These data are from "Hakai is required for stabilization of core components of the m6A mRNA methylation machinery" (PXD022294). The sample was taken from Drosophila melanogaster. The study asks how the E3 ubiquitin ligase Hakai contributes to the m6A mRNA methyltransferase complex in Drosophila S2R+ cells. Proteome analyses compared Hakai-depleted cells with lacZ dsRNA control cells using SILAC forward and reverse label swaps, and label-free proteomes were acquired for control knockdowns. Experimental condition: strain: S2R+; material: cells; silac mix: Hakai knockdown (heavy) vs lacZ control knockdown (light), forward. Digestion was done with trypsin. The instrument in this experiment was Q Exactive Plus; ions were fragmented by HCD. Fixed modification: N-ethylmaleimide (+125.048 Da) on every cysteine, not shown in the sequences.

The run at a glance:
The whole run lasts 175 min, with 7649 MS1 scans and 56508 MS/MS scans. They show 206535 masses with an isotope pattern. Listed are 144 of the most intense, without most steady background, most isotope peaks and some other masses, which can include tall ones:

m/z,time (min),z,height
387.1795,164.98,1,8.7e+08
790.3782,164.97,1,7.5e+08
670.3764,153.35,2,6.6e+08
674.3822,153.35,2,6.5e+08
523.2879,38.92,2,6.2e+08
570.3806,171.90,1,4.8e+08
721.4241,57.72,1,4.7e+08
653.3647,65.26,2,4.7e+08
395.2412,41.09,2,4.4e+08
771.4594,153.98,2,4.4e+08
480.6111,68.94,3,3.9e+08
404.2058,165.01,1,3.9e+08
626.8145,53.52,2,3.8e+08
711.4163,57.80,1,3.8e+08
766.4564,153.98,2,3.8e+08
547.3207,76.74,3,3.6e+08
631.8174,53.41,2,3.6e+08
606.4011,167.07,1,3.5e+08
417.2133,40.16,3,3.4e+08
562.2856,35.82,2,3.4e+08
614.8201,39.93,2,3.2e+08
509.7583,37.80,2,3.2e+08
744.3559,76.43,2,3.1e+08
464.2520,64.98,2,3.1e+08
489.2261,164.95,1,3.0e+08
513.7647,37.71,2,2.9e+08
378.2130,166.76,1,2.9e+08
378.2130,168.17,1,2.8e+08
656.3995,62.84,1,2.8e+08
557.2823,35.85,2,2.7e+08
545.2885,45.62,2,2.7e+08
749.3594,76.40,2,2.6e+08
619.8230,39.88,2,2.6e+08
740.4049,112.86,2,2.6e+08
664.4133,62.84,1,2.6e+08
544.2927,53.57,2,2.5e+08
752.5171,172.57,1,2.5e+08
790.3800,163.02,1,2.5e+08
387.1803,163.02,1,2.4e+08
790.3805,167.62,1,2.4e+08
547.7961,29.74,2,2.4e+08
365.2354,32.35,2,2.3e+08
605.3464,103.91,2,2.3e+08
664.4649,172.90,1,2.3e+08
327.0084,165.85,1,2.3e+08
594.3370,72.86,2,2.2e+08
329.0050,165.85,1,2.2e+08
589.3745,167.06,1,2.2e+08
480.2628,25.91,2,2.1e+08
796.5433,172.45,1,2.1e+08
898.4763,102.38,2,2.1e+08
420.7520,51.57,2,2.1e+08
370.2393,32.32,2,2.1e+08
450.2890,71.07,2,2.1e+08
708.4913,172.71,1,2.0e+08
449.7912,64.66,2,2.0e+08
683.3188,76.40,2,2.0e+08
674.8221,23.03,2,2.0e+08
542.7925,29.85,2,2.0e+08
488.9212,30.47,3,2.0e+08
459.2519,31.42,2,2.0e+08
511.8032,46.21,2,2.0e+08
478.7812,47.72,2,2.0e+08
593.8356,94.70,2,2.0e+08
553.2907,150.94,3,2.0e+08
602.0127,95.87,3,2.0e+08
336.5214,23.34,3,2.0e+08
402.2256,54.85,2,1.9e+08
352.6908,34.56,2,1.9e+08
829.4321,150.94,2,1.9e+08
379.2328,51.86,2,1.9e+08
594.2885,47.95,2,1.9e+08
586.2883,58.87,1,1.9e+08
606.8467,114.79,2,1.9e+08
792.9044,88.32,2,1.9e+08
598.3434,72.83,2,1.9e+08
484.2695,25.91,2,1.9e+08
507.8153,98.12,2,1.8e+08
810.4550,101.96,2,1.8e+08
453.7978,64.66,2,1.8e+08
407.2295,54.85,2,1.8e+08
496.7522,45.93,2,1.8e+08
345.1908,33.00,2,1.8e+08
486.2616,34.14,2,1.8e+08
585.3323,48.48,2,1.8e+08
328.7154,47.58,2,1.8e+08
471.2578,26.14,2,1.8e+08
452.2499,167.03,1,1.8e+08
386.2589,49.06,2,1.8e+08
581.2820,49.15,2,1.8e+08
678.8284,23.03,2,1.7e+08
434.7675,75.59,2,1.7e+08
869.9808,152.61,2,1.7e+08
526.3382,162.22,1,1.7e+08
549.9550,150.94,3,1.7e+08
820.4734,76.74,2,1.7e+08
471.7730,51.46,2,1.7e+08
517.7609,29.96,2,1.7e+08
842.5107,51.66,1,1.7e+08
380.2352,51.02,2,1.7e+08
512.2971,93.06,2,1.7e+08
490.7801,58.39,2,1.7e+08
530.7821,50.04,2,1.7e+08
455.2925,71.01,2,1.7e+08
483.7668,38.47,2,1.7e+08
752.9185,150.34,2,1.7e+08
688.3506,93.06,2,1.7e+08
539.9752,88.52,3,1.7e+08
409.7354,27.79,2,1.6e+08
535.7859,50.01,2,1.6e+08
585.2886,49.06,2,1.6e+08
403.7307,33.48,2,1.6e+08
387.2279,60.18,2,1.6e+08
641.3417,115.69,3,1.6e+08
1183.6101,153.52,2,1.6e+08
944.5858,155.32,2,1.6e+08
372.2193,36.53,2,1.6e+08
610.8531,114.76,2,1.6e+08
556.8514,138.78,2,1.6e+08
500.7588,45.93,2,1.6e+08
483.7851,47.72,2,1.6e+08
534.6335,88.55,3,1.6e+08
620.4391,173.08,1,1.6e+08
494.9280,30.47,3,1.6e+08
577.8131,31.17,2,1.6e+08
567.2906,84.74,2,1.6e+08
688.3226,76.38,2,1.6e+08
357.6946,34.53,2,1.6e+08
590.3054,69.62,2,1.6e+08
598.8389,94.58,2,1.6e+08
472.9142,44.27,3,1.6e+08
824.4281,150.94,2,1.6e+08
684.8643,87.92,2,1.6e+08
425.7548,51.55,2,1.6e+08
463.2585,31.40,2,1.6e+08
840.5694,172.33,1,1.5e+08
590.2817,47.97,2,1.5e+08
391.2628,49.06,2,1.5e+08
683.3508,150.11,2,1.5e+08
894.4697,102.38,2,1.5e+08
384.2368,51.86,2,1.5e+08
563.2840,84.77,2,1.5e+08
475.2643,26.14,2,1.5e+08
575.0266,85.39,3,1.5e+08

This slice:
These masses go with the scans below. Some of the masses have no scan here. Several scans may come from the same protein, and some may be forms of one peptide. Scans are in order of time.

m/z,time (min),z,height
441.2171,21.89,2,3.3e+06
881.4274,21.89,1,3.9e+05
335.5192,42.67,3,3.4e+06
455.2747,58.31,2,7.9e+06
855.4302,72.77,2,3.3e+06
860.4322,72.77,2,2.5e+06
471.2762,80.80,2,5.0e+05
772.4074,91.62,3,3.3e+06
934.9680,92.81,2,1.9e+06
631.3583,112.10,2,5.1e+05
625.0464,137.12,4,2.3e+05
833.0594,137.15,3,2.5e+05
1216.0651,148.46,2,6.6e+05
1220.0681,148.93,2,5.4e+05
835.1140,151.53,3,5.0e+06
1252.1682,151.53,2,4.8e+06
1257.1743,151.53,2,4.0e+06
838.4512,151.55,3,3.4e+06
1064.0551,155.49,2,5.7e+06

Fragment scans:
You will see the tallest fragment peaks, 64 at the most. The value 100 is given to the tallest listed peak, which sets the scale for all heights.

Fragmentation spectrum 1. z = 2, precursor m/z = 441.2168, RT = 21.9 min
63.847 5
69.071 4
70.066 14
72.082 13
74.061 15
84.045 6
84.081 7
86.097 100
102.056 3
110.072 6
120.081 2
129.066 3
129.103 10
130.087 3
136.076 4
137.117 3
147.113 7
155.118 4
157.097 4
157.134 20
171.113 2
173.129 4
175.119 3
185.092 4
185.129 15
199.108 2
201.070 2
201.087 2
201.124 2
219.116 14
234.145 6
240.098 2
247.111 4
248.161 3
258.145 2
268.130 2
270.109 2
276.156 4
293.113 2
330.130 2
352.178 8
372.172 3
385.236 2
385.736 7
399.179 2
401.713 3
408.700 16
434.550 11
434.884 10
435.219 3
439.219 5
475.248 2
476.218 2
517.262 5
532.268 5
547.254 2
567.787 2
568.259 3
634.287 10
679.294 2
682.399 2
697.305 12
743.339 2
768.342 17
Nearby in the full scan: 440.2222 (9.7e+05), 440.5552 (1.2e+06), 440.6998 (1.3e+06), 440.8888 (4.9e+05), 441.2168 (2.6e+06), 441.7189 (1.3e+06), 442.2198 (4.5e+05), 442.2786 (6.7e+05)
Annotation:
y1 147.113
y2 276.156
y3 439.219
y4 568.259
y5 697.305
y6 768.342
b2 185.129
y1-H2O 129.103
y1-NH3 130.087
y2-H2O 258.145
y5-H2O 679.294
a2 157.134
internal AE 201.087
internal EY 293.113
internal AEE 330.130
E-H2O immonium 84.045
K-NH3 immonium 84.081
L/I immonium 86.097
E immonium 102.056
Y immonium 136.076
Possible identities:
#1 IAEEYEK [99%]

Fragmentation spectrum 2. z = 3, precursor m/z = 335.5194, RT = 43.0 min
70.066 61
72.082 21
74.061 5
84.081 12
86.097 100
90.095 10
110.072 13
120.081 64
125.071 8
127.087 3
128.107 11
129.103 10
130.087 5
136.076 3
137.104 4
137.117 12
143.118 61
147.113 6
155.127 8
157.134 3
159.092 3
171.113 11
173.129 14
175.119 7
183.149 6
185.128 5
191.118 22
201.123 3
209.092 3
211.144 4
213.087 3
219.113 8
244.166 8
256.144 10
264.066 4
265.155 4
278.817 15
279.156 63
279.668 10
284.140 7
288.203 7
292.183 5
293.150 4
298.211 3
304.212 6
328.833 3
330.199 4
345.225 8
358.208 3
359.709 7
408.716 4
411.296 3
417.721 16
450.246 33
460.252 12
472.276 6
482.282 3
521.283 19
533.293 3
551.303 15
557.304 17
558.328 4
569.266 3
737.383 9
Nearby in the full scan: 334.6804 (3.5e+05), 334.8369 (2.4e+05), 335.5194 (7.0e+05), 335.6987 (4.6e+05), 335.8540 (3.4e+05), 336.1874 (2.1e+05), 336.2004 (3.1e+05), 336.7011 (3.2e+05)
Annotation: none
Possible identities: no confident match

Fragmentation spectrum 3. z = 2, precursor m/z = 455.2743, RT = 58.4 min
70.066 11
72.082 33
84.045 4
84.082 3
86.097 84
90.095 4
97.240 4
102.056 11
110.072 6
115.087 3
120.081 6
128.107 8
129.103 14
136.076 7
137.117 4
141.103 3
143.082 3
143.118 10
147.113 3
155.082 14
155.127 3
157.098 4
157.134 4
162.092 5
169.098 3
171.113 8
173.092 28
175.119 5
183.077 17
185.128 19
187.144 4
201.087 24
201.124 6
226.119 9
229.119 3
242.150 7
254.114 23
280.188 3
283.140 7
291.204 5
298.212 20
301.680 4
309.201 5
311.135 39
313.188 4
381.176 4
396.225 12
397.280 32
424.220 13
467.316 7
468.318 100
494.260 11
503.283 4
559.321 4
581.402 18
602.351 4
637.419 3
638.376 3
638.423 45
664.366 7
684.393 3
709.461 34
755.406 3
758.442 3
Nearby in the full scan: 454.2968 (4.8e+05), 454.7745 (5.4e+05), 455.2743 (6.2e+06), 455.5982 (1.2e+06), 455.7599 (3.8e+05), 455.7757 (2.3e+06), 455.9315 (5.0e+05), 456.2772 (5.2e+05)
Annotation:
y1 185.128
y2 298.212
y3 397.280
y4 468.318
y5 581.402
y5^2+ 291.204
y6 638.423
y7 709.461
b2 201.087
b2-H2O 183.077
b3-H2O 254.114
b4-H2O 311.135
b5-H2O 424.220
a1 102.056
a2 173.092
internal AA-CO 115.087
internal AA 143.082
internal GL-CO 143.118
internal GL 171.113
internal AGL 242.150
internal AAGL 313.188
V immonium 72.082
E-H2O immonium 84.045
L/I immonium 86.097
Possible identities:
#1 EAAGLAVIR(+10) [99%]

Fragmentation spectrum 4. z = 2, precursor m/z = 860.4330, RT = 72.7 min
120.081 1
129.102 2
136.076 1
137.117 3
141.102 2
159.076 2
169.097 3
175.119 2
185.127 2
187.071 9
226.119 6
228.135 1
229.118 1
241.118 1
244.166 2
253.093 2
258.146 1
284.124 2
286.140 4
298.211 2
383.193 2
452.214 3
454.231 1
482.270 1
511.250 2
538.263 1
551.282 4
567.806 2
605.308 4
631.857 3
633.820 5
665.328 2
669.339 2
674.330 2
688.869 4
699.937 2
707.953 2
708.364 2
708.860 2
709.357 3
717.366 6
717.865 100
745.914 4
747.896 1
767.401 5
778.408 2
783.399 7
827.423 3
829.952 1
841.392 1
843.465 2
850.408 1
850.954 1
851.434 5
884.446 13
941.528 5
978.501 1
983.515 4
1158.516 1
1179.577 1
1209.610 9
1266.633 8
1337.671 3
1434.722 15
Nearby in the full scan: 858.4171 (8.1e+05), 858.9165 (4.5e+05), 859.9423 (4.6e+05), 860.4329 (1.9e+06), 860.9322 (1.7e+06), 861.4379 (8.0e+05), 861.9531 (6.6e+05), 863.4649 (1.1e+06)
Annotation:
y1 185.127
y2 298.211
y7 783.399
y8 884.446
y9 983.515
y11 1209.610
y11^2+ 605.308
y12 1266.633
y12^2+ 633.820
y13 1337.671
y13^2+ 669.339
y14 1434.722
y14^2+ 717.865
y15^2+ 767.401
b2 187.071
b3 286.140
b4 383.193
b5 454.231
b6 511.250
y6-H2O 708.364
y6-NH3 709.357
y14-H2O^2+ 708.860
a2 159.076
a3 258.146
p-H2O^2+ 851.434
internal PA-CO 141.102
internal PA 169.097
internal PAG 226.119
internal EV 229.118
internal GPE 284.124
internal PAGPE 452.214
internal PAGPEV 551.282
Possible identities:
#1 DAVPAGPEVTGNANELR(+10) [99%]

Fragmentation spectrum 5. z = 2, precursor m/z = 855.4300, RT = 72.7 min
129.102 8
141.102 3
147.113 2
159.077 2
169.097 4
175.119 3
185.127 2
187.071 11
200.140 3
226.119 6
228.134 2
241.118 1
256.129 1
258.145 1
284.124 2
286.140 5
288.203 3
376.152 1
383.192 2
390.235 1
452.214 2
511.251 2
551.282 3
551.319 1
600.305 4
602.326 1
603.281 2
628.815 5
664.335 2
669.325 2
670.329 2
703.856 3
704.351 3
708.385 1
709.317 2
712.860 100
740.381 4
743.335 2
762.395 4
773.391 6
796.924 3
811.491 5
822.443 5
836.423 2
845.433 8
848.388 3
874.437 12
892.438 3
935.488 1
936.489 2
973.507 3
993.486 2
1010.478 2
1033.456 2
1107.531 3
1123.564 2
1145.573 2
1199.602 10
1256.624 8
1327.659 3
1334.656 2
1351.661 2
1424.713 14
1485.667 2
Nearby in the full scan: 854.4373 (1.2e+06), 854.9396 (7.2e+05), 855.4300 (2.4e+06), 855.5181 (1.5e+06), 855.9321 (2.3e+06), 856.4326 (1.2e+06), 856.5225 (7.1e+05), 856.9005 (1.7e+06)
Compared with scan 4, the neutral mass is about 10.01 Da lighter. The peaks in common include that scan's b2, b3, b4 and b6. Moved by the same mass: scan 4's y1 to 175.119, y2 to 288.203, y7 to 773.391, y8 to 874.437, y9 to 973.507.
Annotation:
y1 175.119
y2 288.203
y5 602.326
y7 773.391
y8 874.437
y9 973.507
y11 1199.602
y11^2+ 600.305
y12 1256.624
y12^2+ 628.815
y13 1327.659
y13^2+ 664.335
y14 1424.713
y14^2+ 712.860
y15^2+ 762.395
b2 187.071
b3 286.140
b4 383.192
b6 511.251
b9 836.423
y14-H2O^2+ 703.856
y14-NH3^2+ 704.351
a2 159.077
a3 258.145
internal PA-CO 141.102
internal PA 169.097
internal PAG 226.119
internal GPE 284.124
internal PAGPE 452.214
internal PAGPEV 551.282
Possible identities:
#1 DAVPAGPEVTGNANELR [99%]

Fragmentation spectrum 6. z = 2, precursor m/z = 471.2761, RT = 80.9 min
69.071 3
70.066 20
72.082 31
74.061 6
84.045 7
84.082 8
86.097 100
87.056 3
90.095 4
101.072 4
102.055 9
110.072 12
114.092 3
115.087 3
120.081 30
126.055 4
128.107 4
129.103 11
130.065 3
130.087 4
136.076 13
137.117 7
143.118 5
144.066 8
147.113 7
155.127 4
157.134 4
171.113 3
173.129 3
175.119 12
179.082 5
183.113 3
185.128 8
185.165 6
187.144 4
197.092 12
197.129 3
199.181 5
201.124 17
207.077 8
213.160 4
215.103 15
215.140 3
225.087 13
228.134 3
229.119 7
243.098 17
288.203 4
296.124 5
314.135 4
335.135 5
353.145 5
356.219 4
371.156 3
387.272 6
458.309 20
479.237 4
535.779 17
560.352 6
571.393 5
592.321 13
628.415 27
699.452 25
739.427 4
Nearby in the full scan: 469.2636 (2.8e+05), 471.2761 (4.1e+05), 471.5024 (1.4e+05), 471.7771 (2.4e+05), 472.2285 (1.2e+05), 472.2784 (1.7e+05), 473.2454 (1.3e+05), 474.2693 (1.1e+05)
Annotation:
y1 175.119
y2 288.203
y3 387.272
y4 458.309
y5 571.393
y6 628.415
y7 699.452
b2 243.098
b3 314.135
b4 371.156
b2-H2O 225.087
b3-H2O 296.124
b4-H2O 353.145
a1 144.066
a2 215.103
internal GL-CO 143.118
internal LA-CO 157.134
internal GL 171.113
internal LA 185.128
internal VI-CO 185.165
internal VI 213.160
V immonium 72.082
E-H2O immonium 84.045
L/I immonium 86.097
E immonium 102.055
Possible identities:
#1 (ac)-EAAGLAVIR [55%]

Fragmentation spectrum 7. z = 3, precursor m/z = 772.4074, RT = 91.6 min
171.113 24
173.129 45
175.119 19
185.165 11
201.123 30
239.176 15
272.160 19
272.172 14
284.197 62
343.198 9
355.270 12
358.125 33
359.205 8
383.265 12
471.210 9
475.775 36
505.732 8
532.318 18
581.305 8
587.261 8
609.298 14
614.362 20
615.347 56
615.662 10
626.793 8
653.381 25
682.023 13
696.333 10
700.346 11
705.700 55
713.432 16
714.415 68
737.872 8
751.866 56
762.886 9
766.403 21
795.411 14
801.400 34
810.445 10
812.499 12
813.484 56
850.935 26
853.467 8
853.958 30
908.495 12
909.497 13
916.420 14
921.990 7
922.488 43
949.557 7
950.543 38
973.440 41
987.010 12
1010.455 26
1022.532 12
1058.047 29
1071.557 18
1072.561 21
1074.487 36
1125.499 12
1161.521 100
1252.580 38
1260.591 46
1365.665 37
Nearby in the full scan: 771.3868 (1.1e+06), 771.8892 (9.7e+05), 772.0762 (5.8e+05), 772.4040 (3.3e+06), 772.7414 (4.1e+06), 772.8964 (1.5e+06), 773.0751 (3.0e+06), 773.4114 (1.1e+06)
Annotation: none
Possible identities: no reliable match
Seems to contain ions of: VAIVSTGSELCSPR/2 at m/z 772.40, with b2 171.113, y1 175.119, y2 272.172, b3 284.197, y3 359.205, b4 383.265, y4 587.261, y5 700.346, y7 916.420, y8 973.440, y9 1074.487, y10 1161.521, y11 1260.591

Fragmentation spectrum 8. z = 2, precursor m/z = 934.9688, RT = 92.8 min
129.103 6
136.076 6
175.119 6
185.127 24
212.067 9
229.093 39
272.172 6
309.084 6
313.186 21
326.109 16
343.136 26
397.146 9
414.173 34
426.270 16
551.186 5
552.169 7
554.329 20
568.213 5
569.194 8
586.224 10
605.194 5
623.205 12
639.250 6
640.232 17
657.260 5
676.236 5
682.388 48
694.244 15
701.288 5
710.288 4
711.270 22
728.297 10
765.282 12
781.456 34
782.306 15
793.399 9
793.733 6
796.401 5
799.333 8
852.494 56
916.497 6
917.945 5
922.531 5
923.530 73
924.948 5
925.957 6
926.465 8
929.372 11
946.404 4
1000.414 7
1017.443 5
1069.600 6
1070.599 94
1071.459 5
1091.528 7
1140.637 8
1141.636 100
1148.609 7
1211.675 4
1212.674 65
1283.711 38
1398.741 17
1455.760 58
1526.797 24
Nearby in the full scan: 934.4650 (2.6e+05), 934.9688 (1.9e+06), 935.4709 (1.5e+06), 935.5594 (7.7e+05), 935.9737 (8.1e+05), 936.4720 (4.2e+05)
Annotation:
y1 185.127
y2 313.186
y3 426.270
y4 554.329
y5 682.388
y6 781.456
y7 852.494
y8 923.530
y9 1070.599
y10 1141.636
y11 1212.674
y12 1283.711
y13 1398.741
y14 1455.760
y15 1526.797
b2 229.093
b3 343.136
b4 414.173
b6 586.224
b7 657.260
b8 728.297
b9 799.333
b10 946.404
b11 1017.443
b2-NH3 212.067
b3-NH3 326.109
b4-NH3 397.146
b6-H2O 568.213
b6-NH3 569.194
b7-H2O 639.250
b7-NH3 640.232
b8-H2O 710.288
b8-NH3 711.270
b9-NH3 782.306
b10-NH3 929.372
b11-NH3 1000.414
b12-NH3 1071.459
p-H2O^2+ 925.957
p-H2O^2+ isotope 926.465
Possible identities:
#1 NNNAGDAAAFAAVQQIQR(+10) [99%]

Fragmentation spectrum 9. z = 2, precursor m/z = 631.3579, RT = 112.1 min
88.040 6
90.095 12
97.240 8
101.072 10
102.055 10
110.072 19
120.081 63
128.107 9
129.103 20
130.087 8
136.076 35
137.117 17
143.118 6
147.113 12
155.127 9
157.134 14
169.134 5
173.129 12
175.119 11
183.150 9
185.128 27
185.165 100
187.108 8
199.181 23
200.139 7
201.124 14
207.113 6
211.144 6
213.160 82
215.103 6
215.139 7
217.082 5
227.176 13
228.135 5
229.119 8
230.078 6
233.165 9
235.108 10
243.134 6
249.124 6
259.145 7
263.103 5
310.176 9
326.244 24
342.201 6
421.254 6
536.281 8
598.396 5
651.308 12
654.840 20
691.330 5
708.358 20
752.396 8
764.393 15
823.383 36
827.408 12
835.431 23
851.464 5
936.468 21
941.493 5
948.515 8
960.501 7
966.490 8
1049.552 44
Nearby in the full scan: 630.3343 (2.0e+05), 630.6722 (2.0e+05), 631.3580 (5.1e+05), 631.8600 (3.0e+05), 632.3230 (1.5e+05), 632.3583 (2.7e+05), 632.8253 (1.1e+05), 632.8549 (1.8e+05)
Annotation: none
Possible identities: no peptide assigned

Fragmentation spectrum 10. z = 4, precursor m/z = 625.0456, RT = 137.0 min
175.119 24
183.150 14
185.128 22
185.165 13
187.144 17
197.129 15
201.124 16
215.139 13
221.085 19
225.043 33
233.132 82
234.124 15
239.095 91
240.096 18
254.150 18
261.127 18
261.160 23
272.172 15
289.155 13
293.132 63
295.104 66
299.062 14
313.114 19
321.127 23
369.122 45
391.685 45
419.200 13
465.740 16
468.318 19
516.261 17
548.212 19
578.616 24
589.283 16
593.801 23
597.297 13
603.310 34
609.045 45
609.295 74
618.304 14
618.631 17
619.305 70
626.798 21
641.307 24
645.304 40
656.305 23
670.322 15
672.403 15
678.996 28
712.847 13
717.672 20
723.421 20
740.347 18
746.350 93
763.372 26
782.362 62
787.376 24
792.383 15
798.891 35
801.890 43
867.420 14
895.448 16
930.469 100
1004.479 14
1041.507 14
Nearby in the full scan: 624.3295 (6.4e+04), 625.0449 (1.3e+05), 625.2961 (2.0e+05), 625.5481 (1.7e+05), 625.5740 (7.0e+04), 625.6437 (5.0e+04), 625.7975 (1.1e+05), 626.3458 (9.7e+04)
Annotation:
y1 175.119
y3 516.261
y4 645.304
y5 782.362
y5^2+ 391.685
y6 895.448
y10^2+ 656.305
y11^2+ 712.847
y12^2+ 763.372
y13^2+ 798.891
y14^2+ 867.420
y14^3+ 578.616
y16^3+ 641.307
y17^3+ 678.996
y19^3+ 746.350
b2 261.127
b2-CH4SO 197.129
a2 233.132
p-CH4SO^4+ 609.045
p-CH4SO^4+ isotope 609.295
Possible identities:
#1 M(ox)LSDLGMHATISDDVLHEICR [75%]
#2 MLSDLGM(ox)HATISDDVLHEICR [25%]

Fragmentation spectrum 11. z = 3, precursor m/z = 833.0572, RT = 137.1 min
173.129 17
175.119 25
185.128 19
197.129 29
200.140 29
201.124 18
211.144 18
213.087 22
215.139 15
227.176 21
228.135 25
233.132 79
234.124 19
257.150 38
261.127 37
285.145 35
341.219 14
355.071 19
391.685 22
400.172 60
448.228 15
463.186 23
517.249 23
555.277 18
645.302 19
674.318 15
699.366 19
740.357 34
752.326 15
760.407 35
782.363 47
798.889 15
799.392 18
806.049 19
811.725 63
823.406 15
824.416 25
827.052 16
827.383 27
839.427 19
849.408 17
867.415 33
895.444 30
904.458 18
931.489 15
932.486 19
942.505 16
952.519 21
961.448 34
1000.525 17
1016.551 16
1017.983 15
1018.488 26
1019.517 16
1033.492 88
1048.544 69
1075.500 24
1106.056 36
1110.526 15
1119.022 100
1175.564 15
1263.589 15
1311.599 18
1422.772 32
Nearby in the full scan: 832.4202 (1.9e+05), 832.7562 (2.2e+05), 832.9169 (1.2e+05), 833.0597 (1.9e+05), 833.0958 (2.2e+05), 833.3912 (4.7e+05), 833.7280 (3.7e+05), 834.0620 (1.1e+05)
Annotation:
y1 175.119
y4 645.302
y5 782.363
y5^2+ 391.685
y6 895.444
y6^2+ 448.228
y8^2+ 555.277
y10 1311.599
y13^2+ 798.889
y14^2+ 867.415
y16^2+ 961.448
y17^2+ 1017.983
y18^2+ 1075.500
y19^2+ 1119.022
y20^2+ 1175.564
b2 261.127
b4 463.186
b14^2+ 752.326
b2-CH4SO 197.129
a2 233.132
p-CH4SO^3+ 811.725
p-H2O^3+ 827.052
p-NH3^3+ 827.383
y13^2+ isotope 799.392
y17^2+ isotope 1018.488
Possible identities:
#1 M(ox)LSDLGMHATISDDVLHEICR [99%]

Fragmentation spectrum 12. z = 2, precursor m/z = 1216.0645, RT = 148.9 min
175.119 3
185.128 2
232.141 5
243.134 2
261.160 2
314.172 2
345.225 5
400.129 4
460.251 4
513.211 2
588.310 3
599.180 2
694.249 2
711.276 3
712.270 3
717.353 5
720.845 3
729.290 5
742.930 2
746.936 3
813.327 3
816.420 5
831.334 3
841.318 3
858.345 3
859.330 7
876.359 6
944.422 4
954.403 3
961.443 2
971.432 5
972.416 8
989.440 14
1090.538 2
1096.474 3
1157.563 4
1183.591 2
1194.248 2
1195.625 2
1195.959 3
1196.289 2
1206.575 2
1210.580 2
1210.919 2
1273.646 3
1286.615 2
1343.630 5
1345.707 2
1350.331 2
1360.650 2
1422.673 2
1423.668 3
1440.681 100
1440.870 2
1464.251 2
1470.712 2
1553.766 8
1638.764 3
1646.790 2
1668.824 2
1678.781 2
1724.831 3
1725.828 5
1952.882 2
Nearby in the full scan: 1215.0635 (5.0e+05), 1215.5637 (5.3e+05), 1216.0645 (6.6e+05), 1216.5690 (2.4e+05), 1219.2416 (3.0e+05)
Annotation:
y1 175.119
y2 232.141
y3 345.225
y4 460.251
y5 588.310
y6 717.353
y7 816.420
y9 1157.563
y10 1286.615
y11 1343.630
y12 1440.681
y12^2+ 720.845
y13 1553.766
y15 1724.831
y16 1952.882
b2 261.160
b7 876.359
b8 989.440
y12-H2O 1422.673
b7-H2O 858.345
b7-NH3 859.330
b8-H2O 971.432
b8-NH3 972.416
a8 961.443
internal CGN 400.129
internal CGNI 513.211
y12-H2O isotope 1423.668
y15 isotope 1725.828
Possible identities:
#1 FLSECGNIPGECIVEQDIGR picked at isotope +2 [99%]

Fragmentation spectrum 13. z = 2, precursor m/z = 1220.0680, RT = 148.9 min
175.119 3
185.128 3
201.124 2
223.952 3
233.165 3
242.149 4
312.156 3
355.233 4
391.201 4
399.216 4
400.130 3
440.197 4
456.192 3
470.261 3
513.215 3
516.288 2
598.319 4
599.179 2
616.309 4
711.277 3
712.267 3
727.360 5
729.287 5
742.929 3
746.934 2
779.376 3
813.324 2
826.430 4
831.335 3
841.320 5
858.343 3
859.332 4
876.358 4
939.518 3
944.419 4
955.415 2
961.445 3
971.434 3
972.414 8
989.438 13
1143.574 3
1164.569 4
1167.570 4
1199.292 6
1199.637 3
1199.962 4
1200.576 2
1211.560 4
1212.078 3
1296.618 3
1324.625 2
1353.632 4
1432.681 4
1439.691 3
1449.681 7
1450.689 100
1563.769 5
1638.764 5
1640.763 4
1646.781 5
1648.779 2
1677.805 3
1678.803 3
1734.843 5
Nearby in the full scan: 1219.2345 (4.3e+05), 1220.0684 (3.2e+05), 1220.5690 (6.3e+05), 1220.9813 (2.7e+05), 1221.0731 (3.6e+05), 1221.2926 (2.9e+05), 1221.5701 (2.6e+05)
Annotation:
y1 185.128
y2 242.149
y3 355.233
y4 470.261
y5 598.319
y6 727.360
y7 826.430
y8 939.518
y9 1167.570
y10 1296.618
y11 1353.632
y12 1450.689
y13 1563.769
y14 1677.805
y15 1734.843
b7 876.358
b8 989.438
y12-H2O 1432.681
b7-H2O 858.343
b7-NH3 859.332
b8-H2O 971.434
b8-NH3 972.414
a2 233.165
a8 961.445
p-NH3^2+ 1211.560
internal LS 201.124
internal CGN 400.130
internal CGNI 513.215
y14 isotope 1678.803
Possible identities:
#1 FLSECGNIPGECIVEQDIGR(+10) [99%]

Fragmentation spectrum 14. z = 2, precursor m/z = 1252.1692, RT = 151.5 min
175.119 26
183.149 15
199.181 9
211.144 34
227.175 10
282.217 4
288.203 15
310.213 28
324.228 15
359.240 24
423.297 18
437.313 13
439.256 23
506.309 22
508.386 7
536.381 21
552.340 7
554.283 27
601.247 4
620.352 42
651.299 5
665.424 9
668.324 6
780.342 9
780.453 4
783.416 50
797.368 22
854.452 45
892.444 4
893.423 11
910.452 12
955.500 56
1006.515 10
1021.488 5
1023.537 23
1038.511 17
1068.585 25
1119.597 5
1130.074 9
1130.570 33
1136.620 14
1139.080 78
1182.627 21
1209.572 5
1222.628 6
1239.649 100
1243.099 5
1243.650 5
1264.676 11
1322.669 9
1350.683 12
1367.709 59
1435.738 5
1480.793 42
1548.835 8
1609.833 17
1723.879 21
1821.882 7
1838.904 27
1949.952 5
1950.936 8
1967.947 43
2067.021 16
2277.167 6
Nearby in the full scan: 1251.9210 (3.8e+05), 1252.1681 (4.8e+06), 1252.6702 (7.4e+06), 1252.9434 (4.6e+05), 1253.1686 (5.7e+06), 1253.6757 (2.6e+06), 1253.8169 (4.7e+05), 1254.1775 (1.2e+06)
Annotation:
y1 175.119
y2 288.203
y3 359.240
y4 506.309
y5 620.352
y6 783.416
y7 854.452
y8 955.500
y9 1068.585
y10 1182.627
y11 1239.649
y12 1367.709
y13 1480.793
y14 1609.833
y15 1723.879
y16 1838.904
y17 1967.947
y18 2067.021
y20 2277.167
y20^2+ 1139.080
b2 227.175
b3 324.228
b4 437.313
b5 536.381
b6 665.424
b7 780.453
b9 1023.537
b10 1136.620
b11 1264.676
b13 1435.738
b14 1548.835
y11-NH3 1222.628
y12-NH3 1350.683
y16-NH3 1821.882
y17-H2O 1949.952
y17-NH3 1950.936
y20-H2O^2+ 1130.074
y20-NH3^2+ 1130.570
b9-NH3 1006.515
b10-NH3 1119.597
a2 199.181
a5 508.386
p-NH3^2+ 1243.650
internal LP-CO 183.149
internal LP 211.144
internal PLV 310.213
internal LPLV 423.297
internal PLVE 439.256
internal PLVED 554.283
internal PLVEDN 668.324
Possible identities:
#1 LLPLVEDNELQGNLTAYNFALR [99%]

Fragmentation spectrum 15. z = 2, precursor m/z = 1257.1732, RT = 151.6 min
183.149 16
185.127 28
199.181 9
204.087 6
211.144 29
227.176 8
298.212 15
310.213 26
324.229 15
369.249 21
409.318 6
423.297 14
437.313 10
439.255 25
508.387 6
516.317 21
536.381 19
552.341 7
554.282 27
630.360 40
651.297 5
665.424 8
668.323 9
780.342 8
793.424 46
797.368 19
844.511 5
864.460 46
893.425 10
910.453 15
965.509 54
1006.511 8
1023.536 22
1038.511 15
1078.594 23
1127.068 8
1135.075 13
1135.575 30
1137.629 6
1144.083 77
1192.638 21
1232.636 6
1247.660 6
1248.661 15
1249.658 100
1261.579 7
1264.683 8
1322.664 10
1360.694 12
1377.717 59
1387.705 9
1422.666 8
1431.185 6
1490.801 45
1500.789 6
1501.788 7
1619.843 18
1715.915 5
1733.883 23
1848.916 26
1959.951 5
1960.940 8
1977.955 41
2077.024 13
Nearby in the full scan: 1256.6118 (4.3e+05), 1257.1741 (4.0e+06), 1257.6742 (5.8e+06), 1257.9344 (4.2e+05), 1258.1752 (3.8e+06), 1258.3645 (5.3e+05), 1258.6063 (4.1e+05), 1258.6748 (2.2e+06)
Against scan 14, the neutral mass is about 10.01 Da heavier. Recurring here: that scan's b2, b3, b4, b5, b6, b9 and b11. Shifted by that mass: that scan's y1 to 185.127, y2 to 298.212, y3 to 369.249, y4 to 516.317, y5 to 630.360.
Annotation:
y1 185.127
y2 298.212
y3 369.249
y4 516.317
y5 630.360
y6 793.424
y7 864.460
y8 965.509
y9 1078.594
y10 1192.638
y11 1249.658
y12 1377.717
y13 1490.801
y14 1619.843
y15 1733.883
y16 1848.916
y17 1977.955
y18 2077.024
y20^2+ 1144.083
b2 227.176
b3 324.229
b4 437.313
b5 536.381
b6 665.424
b9 1023.536
b11 1264.683
y11-NH3 1232.636
y12-NH3 1360.694
y17-H2O 1959.951
y17-NH3 1960.940
y20-H2O^2+ 1135.075
y20-NH3^2+ 1135.575
b9-NH3 1006.511
b11-NH3 1247.660
a2 199.181
a4 409.318
a5 508.387
p-NH3^2+ 1248.661
internal LP-CO 183.149
internal LP 211.144
internal PLV 310.213
internal LPLV 423.297
internal PLVE 439.255
internal PLVED 554.282
internal PLVEDN 668.323
Possible identities:
#1 LLPLVEDNELQGNLTAYNFALR(+10) [99%]

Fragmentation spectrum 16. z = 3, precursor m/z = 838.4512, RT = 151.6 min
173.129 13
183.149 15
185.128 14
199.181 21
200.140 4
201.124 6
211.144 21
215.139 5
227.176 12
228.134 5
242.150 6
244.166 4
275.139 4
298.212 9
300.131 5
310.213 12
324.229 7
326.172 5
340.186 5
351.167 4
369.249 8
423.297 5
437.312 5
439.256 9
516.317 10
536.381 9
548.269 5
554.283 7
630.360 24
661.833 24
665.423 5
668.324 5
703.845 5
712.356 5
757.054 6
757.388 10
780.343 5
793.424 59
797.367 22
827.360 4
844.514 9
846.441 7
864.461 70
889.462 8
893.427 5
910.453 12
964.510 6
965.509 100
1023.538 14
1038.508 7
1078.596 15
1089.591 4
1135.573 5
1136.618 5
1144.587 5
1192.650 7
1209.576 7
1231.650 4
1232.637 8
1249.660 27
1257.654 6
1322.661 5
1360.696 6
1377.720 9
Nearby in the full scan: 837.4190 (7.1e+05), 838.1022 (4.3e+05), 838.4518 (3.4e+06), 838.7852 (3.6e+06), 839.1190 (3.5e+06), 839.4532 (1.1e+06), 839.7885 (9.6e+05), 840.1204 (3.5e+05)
The same neutral mass as scan 15, at another charge and at about the same time. Recurring here: scan 15's y4, y5, y6, y7, y8, y9, y11 and y12.
Annotation:
y1 185.128
y2 298.212
y3 369.249
y4 516.317
y5 630.360
y6 793.424
y7 864.461
y8 965.509
y9 1078.596
y11 1249.660
y12 1377.720
b2 227.176
b3 324.229
b4 437.312
b5 536.381
b6 665.423
b9 1023.538
b10 1136.618
y11-H2O 1231.650
y11-NH3 1232.637
y12-NH3 1360.696
y20-NH3^2+ 1135.573
a2 199.181
internal LP-CO 183.149
internal NL-CO 200.140
internal LP 211.144
internal LT 215.139
internal NL 228.134
internal LQ 242.150
internal QGN 300.131
internal PLV 310.213
internal LPLV 423.297
internal PLVE 439.256
internal PLVED 554.283
internal PLVEDN 668.324
Possible identities:
#1 LLPLVEDNELQGNLTAYNFALR(+10) [99%]

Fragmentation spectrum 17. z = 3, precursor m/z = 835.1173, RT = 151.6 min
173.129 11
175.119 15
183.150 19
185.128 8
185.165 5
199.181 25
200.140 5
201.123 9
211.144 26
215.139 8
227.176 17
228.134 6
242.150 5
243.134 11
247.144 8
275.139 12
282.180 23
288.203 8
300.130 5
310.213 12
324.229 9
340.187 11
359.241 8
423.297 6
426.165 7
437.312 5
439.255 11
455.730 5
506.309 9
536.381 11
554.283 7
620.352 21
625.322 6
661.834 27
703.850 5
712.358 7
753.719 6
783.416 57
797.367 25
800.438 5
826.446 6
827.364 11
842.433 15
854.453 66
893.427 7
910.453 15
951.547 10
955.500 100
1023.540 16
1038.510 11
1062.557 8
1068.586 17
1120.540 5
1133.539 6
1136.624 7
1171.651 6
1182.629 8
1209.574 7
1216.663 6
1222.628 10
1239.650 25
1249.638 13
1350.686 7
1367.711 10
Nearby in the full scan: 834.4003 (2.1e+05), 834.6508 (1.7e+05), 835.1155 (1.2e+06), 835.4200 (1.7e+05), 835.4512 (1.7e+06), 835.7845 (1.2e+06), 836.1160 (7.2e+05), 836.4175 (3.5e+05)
The same neutral mass as scan 14, at another charge and at about the same time. Recurring here: that scan's y5, y6, y7, y8, y9, y10, y11 and y12.
Annotation:
y1 175.119
y2 288.203
y3 359.241
y4 506.309
y5 620.352
y6 783.416
y7 854.453
y8 955.500
y9 1068.586
y10 1182.629
y11 1239.650
y12 1367.711
b2 227.176
b3 324.229
b4 437.312
b5 536.381
b9 1023.540
b10 1136.624
y11-NH3 1222.628
y12-NH3 1350.686
a2 199.181
internal LP-CO 183.150
internal AL 185.128
internal NL-CO 200.140
internal LP 211.144
internal LT 215.139
internal NL 228.134
internal LQ 242.150
internal EL 243.134
internal QGN 300.130
internal PLV 310.213
internal LPLV 423.297
internal PLVE 439.255
internal PLVED 554.283
Possible identities:
#1 LLPLVEDNELQGNLTAYNFALR [99%]

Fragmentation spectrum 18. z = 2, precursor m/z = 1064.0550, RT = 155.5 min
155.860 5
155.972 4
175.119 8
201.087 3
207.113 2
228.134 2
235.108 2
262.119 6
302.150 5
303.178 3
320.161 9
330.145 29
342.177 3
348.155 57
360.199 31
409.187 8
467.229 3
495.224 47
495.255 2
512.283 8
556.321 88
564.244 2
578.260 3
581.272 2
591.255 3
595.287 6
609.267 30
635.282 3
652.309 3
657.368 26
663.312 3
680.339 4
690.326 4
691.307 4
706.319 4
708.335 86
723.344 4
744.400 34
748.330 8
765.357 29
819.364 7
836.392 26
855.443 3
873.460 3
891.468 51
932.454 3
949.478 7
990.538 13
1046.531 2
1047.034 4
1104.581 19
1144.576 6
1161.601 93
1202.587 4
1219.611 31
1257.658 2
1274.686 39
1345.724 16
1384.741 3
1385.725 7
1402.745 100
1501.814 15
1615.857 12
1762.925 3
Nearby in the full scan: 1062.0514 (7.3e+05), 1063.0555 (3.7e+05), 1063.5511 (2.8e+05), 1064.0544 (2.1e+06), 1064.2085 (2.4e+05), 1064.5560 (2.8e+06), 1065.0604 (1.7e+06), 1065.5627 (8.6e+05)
Annotation: none
Possible identities: none found

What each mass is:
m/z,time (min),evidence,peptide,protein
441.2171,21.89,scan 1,IAEEYEK,APP-BP1
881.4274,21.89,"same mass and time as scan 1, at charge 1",IAEEYEK,APP-BP1
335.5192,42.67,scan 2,unlabelled,-
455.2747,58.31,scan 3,EAAGLAVIR(+10),APP-BP1
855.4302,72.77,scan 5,DAVPAGPEVTGNANELR,Herp
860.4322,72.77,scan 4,DAVPAGPEVTGNANELR(+10),Herp
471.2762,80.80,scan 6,(ac)-EAAGLAVIR (uncertain),"APP-BP1, if the peptide is right"
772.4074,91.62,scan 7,unlabelled,-
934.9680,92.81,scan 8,NNNAGDAAAFAAVQQIQR(+10),Herp
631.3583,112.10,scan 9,unlabelled,-
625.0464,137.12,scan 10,M(ox)LSDLGMHATISDDVLHEICR (site uncertain),APP-BP1
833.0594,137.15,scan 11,M(ox)LSDLGMHATISDDVLHEICR,APP-BP1
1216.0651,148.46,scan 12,FLSECGNIPGECIVEQDIGR picked at isotope +2,APP-BP1
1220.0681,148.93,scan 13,FLSECGNIPGECIVEQDIGR(+10),APP-BP1
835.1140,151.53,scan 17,LLPLVEDNELQGNLTAYNFALR,APP-BP1
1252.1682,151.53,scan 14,LLPLVEDNELQGNLTAYNFALR,APP-BP1
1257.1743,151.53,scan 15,LLPLVEDNELQGNLTAYNFALR(+10),APP-BP1
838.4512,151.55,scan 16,LLPLVEDNELQGNLTAYNFALR(+10),APP-BP1
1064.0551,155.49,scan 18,unlabelled,-

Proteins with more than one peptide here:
- Scans 1, 3, 10, 11, 12, 13, 14, 15, 16 and 17: 5 peptides of Nedd8-activating enzyme E1 regulatory subunit (APP-BP1, Q9VTE9). These scans cover residues 379-387, 391-397, 401-422, 427-446 and 454-474 of its 524 residues. Scan 6 may belong here too.
- Scans 4, 5 and 8: 2 peptides of Homocysteine-induced endoplasmic reticulum protein, isoform A (Herp, Q9VLW9). These scans cover residues 128-144 and 354-371 of its 465 residues.